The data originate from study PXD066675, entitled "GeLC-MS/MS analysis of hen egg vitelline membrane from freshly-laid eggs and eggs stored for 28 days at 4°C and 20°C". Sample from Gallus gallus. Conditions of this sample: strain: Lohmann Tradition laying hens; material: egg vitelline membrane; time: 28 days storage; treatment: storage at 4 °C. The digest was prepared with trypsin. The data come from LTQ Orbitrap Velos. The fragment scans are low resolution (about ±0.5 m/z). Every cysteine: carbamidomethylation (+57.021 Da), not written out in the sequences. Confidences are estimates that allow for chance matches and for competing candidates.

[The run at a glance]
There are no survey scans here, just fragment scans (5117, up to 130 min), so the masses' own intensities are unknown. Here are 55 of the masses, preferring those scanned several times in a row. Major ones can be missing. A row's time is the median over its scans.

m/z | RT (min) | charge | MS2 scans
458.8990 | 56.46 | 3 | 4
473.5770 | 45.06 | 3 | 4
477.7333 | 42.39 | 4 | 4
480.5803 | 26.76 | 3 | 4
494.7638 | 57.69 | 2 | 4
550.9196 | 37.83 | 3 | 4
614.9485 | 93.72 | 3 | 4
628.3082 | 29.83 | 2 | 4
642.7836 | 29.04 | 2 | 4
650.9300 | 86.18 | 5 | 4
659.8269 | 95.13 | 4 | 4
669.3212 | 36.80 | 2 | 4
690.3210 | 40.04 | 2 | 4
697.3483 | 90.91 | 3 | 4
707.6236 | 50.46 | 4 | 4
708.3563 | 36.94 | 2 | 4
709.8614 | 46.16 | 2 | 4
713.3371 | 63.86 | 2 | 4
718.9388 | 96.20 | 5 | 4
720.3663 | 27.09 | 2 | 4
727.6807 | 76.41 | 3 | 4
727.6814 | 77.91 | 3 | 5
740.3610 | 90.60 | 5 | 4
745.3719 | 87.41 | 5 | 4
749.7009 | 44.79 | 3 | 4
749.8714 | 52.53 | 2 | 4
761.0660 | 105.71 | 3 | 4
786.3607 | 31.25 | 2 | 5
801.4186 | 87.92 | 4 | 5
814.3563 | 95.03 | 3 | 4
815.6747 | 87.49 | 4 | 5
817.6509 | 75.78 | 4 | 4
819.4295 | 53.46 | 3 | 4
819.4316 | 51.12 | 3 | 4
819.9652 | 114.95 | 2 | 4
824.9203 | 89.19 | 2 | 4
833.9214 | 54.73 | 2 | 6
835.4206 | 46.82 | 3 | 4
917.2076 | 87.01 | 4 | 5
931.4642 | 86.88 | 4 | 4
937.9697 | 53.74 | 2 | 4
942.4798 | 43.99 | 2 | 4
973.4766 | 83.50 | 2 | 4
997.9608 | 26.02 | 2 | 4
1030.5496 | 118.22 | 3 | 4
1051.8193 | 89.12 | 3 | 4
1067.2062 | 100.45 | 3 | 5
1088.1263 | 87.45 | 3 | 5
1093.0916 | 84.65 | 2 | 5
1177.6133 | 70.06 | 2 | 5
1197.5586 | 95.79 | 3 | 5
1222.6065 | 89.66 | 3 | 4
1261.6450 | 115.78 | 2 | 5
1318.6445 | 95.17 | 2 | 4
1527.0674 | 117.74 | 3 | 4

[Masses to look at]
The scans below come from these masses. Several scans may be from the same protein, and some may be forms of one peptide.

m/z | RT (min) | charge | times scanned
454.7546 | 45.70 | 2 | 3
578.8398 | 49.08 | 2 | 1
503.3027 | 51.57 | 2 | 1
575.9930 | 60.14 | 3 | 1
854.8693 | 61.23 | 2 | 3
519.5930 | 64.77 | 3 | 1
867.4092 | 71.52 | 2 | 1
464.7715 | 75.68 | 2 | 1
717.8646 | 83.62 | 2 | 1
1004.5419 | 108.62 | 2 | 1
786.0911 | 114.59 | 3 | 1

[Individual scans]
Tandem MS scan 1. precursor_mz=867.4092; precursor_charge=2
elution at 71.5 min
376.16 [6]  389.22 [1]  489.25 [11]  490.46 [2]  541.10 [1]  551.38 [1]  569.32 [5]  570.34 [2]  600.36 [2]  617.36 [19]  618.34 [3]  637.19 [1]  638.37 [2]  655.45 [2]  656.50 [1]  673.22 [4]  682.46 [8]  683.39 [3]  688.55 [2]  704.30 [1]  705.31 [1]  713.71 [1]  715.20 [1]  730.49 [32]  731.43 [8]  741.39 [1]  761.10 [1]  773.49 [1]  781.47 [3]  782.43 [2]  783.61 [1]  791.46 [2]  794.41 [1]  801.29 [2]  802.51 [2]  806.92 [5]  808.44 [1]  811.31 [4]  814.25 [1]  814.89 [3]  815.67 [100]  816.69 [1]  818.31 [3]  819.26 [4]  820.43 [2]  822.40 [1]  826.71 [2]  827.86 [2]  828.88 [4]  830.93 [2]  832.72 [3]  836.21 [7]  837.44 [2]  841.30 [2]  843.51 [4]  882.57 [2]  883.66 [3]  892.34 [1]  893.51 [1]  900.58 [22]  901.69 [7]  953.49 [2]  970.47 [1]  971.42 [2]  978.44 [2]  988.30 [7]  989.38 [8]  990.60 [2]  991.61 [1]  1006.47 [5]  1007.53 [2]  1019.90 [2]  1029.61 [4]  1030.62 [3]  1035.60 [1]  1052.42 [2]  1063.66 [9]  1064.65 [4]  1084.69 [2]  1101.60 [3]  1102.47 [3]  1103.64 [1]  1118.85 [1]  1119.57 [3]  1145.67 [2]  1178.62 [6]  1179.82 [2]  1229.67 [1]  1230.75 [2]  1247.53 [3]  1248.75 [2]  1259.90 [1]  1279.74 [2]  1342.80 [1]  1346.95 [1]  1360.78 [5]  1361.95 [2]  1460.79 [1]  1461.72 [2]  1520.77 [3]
Fragment assignments: 569.32 y5; 570.34 y5 isotope; 682.46 y6; 683.39 y6 isotope; 730.49 y13++; 781.47 y7; 882.57 y8; 1029.61 y9; 1030.62 y9 isotope
Sequence: LCDSNDFTVLGDIHK
ID confidence: good, 90%
From: VWFD domain-containing protein (MUC5ACL, A0A8V0ZNE4)

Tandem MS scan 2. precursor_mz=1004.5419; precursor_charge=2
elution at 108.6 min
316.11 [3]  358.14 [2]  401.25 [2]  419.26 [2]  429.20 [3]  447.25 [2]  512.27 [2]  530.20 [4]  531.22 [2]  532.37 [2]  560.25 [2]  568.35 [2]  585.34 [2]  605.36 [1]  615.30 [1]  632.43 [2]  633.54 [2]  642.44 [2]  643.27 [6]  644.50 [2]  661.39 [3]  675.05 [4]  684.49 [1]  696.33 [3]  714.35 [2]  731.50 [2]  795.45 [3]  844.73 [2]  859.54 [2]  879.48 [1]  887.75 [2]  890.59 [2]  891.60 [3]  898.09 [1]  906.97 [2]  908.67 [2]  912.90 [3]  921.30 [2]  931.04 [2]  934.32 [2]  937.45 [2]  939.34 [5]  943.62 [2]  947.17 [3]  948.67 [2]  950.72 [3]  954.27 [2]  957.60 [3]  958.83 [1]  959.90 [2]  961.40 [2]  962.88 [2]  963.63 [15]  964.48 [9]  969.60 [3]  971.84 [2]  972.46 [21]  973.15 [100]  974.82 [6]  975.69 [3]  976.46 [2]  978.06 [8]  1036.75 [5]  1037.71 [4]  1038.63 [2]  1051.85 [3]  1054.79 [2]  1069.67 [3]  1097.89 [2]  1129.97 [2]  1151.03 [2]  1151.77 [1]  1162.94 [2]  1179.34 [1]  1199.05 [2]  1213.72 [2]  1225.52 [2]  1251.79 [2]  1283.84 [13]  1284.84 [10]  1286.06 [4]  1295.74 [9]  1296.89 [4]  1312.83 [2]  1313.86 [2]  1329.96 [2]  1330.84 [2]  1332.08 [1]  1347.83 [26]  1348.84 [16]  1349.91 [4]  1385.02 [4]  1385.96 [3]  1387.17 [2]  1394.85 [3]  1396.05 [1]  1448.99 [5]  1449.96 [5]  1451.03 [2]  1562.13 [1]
Fragment assignments: 429.20 b4-H2O; 447.25 b4; 643.27 b6-H2O; 661.39 b6; 696.33 y5; 795.45 y6; 891.60 y7-NH3; 908.67 y7; 939.34 y16++; 972.46 b9; 1036.75 y8; 1037.71 y8 isotope; 1295.74 b12-NH3; 1296.89 b12-NH3 isotope; 1347.83 y11; 1348.84 y11 isotope; 1448.99 y12; 1449.96 y12 isotope
Sequence: MPFALTPVDKLVQFM(+15.99)VR
ID confidence: firm, 99%
From: Uromodulin (UMOD, A0A8V0ZX78)

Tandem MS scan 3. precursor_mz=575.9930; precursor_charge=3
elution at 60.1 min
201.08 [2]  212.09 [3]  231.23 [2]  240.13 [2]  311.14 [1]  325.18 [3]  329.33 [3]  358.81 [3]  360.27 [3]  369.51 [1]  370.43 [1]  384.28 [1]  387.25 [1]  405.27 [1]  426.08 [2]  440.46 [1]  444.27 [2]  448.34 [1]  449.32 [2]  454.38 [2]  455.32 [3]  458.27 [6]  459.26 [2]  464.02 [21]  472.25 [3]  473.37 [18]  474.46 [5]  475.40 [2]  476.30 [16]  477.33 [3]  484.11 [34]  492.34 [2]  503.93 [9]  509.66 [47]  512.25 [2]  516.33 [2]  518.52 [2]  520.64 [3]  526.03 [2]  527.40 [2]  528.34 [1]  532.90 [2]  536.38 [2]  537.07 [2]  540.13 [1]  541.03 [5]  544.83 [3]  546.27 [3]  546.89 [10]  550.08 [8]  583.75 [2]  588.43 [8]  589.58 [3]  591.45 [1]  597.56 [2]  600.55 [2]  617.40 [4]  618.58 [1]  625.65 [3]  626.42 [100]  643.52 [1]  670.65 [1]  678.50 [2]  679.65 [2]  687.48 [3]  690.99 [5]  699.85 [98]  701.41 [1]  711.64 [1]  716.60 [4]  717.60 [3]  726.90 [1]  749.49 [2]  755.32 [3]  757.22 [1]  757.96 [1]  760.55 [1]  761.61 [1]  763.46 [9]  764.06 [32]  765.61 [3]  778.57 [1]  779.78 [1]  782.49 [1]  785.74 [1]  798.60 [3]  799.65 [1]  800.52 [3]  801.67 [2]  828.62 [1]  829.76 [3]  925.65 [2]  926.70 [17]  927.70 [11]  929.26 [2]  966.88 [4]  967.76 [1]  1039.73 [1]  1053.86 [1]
Fragment assignments: 329.33 b3; 358.81 y6++; 360.27 y3; 464.02 y8++; 473.37 y4; 474.46 y4 isotope; 476.30 b4; 477.33 b4 isotope; 509.66 y13+++; 520.64 y9++; 588.43 y5; 589.58 y5 isotope; 687.48 b6; 699.85 y12++; 716.60 y6; 763.46 y13++; 800.52 b7; 926.70 y8; 927.70 y8 isotope
Sequence: AEKFPNIPLKDLGQR
ID confidence: firm, 99%
From: VWFD domain-containing protein (MUC5ACL, A0A8V0ZNE4)

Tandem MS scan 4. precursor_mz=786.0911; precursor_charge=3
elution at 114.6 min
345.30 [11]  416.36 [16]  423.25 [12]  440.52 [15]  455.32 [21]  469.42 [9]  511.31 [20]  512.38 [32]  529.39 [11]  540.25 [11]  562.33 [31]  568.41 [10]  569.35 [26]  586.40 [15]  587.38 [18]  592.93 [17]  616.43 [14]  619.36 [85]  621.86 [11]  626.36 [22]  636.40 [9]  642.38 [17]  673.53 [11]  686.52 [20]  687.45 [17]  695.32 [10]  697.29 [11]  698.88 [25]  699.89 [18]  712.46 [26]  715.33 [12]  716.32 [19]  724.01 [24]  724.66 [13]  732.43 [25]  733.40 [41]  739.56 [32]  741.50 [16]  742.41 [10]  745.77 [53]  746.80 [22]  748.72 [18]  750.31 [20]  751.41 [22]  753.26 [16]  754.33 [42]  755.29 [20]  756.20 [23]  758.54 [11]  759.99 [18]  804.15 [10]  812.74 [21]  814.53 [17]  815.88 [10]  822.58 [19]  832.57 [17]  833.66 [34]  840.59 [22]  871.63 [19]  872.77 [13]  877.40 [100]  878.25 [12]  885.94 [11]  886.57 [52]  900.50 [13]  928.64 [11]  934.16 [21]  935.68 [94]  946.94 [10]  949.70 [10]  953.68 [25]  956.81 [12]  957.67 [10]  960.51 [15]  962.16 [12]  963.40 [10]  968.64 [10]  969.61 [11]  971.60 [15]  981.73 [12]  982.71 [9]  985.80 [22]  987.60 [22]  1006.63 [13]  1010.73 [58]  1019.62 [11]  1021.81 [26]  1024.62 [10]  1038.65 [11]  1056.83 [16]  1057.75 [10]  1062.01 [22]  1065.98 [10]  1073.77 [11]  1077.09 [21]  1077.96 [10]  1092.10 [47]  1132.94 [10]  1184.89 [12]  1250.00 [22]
Fragment assignments: 345.30 y3; 416.36 y4; 529.39 y5; 586.40 b6; 592.93 y12++; 616.43 y6; 686.52 b13++; 698.88 y14++; 715.33 b7-H2O; 733.40 b7; 812.74 y16++; 832.57 b8; 871.63 y9; 872.77 y9 isotope; 885.94 y17++; 960.51 b9; 1006.63 b20++
Sequence: SVDNGIFVQLVQANSPASLAGLR
ID confidence: firm, 99%
From: Syndecan binding protein (SDCBP, A0A8V0X7P4)

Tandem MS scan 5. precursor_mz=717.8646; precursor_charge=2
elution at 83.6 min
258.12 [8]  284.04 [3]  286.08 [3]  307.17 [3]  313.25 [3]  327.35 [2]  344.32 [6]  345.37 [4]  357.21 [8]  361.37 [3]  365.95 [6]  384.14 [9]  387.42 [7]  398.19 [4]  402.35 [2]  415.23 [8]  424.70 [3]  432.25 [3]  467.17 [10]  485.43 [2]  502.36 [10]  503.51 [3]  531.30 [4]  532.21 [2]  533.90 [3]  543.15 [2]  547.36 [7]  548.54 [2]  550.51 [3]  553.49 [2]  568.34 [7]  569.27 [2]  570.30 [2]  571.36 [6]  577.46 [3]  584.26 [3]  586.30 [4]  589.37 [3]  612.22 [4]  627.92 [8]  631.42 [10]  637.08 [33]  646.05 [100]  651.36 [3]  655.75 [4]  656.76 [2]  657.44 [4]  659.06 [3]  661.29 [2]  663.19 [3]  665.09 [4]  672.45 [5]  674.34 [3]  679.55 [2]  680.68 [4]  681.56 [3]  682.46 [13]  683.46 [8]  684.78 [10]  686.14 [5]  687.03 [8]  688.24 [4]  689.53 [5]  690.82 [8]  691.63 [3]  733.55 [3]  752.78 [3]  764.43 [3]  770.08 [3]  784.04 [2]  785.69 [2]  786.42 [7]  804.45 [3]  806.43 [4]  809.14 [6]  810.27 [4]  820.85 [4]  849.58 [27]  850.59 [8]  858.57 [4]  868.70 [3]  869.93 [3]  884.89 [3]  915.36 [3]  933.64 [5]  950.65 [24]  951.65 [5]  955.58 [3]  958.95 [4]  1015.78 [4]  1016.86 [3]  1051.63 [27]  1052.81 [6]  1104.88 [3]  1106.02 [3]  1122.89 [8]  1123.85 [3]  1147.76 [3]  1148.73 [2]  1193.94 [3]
Fragment assignments: 313.25 b4; 384.14 b5; 387.42 y3; 502.36 y4; 503.51 y4 isotope; 568.34 b7-H2O; 569.27 b7-H2O isotope; 586.30 b7; 631.42 y5; 637.08 y12-H2O++; 646.05 y12++; 733.55 b8; 804.45 b9; 849.58 y7; 850.59 y7 isotope; 950.65 y8; 951.65 y8 isotope; 1051.63 y9; 1052.81 y9 isotope
Sequence: GSPAATTFAEDVLR
ID confidence: firm, 99%
From: Solute carrier family 39 member 8 (SLC39A8, A0A8V0XRS0)

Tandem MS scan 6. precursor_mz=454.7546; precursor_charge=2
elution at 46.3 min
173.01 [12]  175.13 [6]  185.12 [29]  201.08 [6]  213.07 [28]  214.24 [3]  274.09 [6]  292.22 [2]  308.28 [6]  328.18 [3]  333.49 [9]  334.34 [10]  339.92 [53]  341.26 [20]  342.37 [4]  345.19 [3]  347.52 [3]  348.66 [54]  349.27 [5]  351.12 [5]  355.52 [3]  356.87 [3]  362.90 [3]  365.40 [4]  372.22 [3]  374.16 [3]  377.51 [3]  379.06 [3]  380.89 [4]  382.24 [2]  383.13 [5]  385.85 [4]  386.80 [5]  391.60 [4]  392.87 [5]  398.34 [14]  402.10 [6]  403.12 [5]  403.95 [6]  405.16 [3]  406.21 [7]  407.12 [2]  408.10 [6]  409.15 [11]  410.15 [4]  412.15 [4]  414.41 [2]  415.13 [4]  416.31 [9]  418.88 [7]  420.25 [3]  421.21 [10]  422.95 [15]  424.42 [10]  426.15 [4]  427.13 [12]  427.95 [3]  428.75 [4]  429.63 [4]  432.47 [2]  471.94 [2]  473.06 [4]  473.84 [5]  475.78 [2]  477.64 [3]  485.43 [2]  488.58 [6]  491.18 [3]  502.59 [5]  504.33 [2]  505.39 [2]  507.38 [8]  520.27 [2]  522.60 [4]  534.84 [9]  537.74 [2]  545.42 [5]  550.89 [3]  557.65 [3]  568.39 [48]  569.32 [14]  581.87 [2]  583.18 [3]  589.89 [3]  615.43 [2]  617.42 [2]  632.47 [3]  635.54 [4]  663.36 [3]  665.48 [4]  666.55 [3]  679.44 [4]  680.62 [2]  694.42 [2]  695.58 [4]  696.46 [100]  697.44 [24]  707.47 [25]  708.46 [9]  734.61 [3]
Fragment assignments: 175.13 y1; 185.12 a2; 213.07 b2; 341.26 b3; 348.66 y5++; 398.34 y6++; 421.21 y3; 568.39 y4; 569.32 y4 isotope; 696.46 y5; 697.44 y5 isotope
Sequence: LVQFM(+15.99)VR
ID confidence: firm, 99%
From: Uromodulin (UMOD, A0A8V0ZX78)

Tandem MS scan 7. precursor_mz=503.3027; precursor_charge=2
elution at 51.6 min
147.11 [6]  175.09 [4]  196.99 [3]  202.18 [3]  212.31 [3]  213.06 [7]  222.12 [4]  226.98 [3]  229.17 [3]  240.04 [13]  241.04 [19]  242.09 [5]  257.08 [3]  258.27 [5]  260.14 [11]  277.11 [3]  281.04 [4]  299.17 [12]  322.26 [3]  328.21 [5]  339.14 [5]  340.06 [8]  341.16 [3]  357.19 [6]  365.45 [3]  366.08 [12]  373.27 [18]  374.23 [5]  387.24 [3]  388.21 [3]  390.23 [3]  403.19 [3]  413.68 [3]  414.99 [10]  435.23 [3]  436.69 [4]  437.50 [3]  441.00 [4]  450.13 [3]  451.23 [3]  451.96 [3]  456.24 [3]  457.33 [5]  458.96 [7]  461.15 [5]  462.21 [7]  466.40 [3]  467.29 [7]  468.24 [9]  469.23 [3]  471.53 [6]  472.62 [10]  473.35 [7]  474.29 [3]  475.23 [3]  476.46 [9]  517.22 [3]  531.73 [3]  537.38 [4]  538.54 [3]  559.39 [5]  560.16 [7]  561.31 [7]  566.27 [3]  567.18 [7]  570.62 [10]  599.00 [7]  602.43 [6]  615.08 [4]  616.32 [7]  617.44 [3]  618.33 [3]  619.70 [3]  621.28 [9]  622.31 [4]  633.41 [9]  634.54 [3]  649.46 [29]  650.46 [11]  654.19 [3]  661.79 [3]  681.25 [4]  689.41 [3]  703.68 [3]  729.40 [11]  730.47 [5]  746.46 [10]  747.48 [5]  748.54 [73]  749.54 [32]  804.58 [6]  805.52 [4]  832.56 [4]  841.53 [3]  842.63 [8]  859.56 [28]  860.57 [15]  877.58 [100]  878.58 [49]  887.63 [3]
Fragment assignments: 147.11 y1; 241.04 b2-NH3; 258.27 b2; 260.14 y2; 357.19 b3; 373.27 y3; 374.23 y3 isotope; 616.32 b5-NH3; 617.44 b5-NH3 isotope; 633.41 b5; 634.54 b5 isotope; 649.46 y5; 650.46 y5 isotope; 729.40 b6-NH3; 746.46 b6; 747.48 b6 isotope; 748.54 y6; 749.54 y6 isotope; 841.53 b7-H2O; 859.56 b7; 877.58 y7; 878.58 y7 isotope
Sequence: KEVFELLK
ID confidence: firm, 98%
From: Uromodulin (UMOD, A0A8V0ZX78)

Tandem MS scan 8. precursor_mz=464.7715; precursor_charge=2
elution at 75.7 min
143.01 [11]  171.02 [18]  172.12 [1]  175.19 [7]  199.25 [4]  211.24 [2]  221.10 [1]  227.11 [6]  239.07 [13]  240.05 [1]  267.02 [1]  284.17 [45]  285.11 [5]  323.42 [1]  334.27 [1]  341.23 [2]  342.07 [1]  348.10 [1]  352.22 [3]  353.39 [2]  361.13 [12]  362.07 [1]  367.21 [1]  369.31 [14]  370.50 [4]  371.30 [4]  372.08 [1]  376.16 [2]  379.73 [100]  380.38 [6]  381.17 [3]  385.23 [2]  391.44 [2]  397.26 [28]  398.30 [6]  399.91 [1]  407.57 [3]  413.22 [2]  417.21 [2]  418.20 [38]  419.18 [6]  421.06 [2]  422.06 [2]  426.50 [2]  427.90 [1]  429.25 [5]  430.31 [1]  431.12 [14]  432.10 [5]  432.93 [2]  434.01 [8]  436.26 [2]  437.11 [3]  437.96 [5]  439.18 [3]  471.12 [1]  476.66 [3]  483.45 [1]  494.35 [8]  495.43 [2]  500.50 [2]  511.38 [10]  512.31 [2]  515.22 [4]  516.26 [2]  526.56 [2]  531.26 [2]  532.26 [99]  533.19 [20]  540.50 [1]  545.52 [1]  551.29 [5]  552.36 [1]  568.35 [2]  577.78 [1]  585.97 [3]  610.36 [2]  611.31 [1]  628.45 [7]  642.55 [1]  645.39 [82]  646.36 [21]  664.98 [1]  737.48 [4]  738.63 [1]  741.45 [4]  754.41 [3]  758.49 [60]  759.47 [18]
Fragment assignments: 143.01 a2; 171.02 b2; 175.19 y1; 284.17 b3; 361.13 y2; 362.07 y2 isotope; 369.31 a4; 379.73 y6++; 397.26 b4; 398.30 b4 isotope; 418.20 y3; 419.18 y3 isotope; 494.35 b5-NH3; 495.43 b5-NH3 isotope; 511.38 b5; 512.31 b5 isotope; 515.22 y4-NH3; 516.26 y4-NH3 isotope; 532.26 y4; 533.19 y4 isotope; 551.29 b6-NH3; 552.36 b6-NH3 isotope; 645.39 y5; 646.36 y5 isotope; 737.48 b7-NH3; 738.63 b7-NH3 isotope; 741.45 y6-NH3; 754.41 b7; 758.49 y6; 759.47 y6 isotope
Sequence: GILLNGWR
ID confidence: firm, 99%
From: VWFD domain-containing protein (MUC5ACL, A0A8V0ZNE4)

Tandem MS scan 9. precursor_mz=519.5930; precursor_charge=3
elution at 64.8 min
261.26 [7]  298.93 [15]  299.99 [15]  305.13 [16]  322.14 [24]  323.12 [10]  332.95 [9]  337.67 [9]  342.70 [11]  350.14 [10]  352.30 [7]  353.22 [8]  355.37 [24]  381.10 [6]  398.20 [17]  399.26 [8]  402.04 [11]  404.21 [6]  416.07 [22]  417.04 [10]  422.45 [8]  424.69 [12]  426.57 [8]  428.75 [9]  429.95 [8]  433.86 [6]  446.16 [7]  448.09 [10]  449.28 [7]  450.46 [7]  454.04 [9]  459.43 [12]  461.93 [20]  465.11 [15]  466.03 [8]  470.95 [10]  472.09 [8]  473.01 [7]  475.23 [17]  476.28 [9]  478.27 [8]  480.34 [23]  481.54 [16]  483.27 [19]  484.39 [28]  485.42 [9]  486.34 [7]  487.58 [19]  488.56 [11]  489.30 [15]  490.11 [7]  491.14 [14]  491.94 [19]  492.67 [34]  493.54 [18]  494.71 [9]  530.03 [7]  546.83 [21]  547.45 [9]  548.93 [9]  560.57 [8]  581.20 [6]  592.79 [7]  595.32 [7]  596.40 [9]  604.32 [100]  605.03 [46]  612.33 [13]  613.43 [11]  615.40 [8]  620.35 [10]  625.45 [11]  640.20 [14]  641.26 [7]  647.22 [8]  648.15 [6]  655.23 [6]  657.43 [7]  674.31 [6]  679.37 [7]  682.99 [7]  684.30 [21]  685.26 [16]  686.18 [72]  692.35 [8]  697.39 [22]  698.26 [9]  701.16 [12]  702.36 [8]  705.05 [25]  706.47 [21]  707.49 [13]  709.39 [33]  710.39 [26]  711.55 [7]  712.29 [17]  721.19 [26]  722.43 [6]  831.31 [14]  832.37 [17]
Fragment assignments: 261.26 y2; 322.14 a2; 350.14 b2; 355.37 y6++; 398.20 y3; 424.69 b6++; 428.75 y7++; 465.11 b3; 546.83 y9++; 604.32 y10++; 612.33 y5; 686.18 y11++; 701.16 b5; 709.39 y6
Sequence: WYDVHFPTLHNK
ID confidence: firm, 99%
From: VWFD domain-containing protein (MUC5ACL, A0A8V0ZNE4)

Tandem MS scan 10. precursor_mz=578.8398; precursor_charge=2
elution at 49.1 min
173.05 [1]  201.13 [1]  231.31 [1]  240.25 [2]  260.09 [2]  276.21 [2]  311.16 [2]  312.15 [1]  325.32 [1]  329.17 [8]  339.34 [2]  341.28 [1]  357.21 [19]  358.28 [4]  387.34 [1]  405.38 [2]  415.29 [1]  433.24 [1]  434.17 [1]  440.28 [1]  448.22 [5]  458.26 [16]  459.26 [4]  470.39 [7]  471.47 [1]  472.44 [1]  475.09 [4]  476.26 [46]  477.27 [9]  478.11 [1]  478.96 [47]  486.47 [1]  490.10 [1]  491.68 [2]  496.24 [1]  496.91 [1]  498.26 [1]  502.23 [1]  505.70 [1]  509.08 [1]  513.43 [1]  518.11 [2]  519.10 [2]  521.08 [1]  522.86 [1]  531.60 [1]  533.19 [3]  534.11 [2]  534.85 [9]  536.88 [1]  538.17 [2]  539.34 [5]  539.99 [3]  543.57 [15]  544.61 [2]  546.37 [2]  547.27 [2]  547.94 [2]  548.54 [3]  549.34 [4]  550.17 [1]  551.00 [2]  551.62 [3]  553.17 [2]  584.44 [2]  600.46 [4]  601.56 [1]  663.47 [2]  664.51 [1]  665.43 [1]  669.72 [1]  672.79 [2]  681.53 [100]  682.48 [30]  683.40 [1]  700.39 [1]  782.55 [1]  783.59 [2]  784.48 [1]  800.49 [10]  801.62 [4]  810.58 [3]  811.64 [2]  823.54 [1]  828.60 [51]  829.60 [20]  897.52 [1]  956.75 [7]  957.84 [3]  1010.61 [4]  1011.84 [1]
Relative to scan 3, the neutral mass is about 569.29 Da lighter. The peaks in common include that scan's b3, b4 and b7. Moved by the same mass, divided by the ion's charge: scan 3's y8 to 357.21 (y3 here), y13++ to 478.96 (y8++ here).
Fragment assignments: 329.17 b3; 339.34 y3-H2O; 357.21 y3; 358.28 y3 isotope; 448.22 a4; 458.26 b4-H2O; 470.39 y4; 471.47 y4 isotope; 476.26 b4; 477.27 b4 isotope; 478.96 y8++; 543.57 y9++; 681.53 y6; 682.48 y6 isotope; 783.59 b7-NH3; 784.48 b7-NH3 isotope; 800.49 b7; 801.62 b7 isotope; 810.58 y7-H2O; 811.64 y7-H2O isotope; 828.60 y7; 829.60 y7 isotope; 956.75 y8; 957.84 y8 isotope; 1010.61 b9
Sequence: AEKFPNIPLK
ID confidence: firm, 99%
From: VWFD domain-containing protein (MUC5ACL, A0A8V0ZNE4)

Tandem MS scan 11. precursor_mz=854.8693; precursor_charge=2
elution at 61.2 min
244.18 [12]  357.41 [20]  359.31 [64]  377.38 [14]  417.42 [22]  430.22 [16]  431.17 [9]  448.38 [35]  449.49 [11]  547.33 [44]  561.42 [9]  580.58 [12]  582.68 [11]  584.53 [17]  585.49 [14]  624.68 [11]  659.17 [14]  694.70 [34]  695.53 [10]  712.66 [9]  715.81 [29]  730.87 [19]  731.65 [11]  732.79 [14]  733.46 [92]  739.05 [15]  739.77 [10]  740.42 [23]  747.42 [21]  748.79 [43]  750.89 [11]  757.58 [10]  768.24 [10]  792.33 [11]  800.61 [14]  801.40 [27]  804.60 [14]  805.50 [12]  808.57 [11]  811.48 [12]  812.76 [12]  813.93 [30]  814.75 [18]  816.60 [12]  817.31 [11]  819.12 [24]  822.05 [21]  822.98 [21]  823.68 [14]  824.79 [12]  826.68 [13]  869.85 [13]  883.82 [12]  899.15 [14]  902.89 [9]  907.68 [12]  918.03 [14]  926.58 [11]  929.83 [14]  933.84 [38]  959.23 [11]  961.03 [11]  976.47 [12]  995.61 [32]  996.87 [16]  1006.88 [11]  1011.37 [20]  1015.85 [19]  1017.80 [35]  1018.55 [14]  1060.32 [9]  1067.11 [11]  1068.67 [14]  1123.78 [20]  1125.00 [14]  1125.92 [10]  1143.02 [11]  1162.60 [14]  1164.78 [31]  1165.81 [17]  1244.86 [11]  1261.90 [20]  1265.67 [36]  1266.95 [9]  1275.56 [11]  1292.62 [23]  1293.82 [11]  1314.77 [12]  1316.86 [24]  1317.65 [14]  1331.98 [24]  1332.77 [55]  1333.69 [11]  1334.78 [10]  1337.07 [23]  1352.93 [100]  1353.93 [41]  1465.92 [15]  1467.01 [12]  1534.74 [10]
Fragment assignments: 244.18 b2; 357.41 b3; 417.42 y3; 580.58 y4; 694.70 y5; 695.53 y5 isotope; 733.46 y11++; 1015.85 b8; 1017.80 y7; 1164.78 y8; 1165.81 y8 isotope; 1265.67 y9; 1292.62 b10; 1352.93 y10; 1353.93 y10 isotope; 1465.92 y11; 1467.01 y11 isotope; 1534.74 b12
Sequence: DQISTM(+15.99)CYNYEIR
ID confidence: firm, 99%
From: VWFD domain-containing protein (MUC5ACL, A0A8V0ZNE4)

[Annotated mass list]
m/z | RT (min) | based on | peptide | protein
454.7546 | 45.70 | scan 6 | LVQFM(+15.99)VR | UMOD
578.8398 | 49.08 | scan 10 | AEKFPNIPLK | MUC5ACL
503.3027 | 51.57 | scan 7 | KEVFELLK | UMOD
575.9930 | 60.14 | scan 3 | AEKFPNIPLKDLGQR | MUC5ACL
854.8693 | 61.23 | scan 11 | DQISTM(+15.99)CYNYEIR | MUC5ACL
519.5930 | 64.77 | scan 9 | WYDVHFPTLHNK | MUC5ACL
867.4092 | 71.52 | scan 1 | LCDSNDFTVLGDIHK | MUC5ACL
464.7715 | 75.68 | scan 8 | GILLNGWR | MUC5ACL
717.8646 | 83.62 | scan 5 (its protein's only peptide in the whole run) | GSPAATTFAEDVLR | SLC39A8 (rests on one peptide)
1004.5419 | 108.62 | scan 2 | MPFALTPVDKLVQFM(+15.99)VR | UMOD
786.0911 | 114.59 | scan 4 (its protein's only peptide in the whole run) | SVDNGIFVQLVQANSPASLAGLR | SDCBP (rests on one peptide)

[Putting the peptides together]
- Scans 1, 3, 8, 9, 10 and 11: 6 peptides of VWFD domain-containing protein (MUC5ACL, A0A8V0ZNE4). These scans cover residues 467-481, 690-697, 1411-1425, 1440-1452 and 1537-1548 of its 2139 residues.
- Scans 2, 6 and 7: 3 peptides of Uromodulin (UMOD, A0A8V0ZX78). These scans cover residues 99-106 and 194-210 of its 419 residues.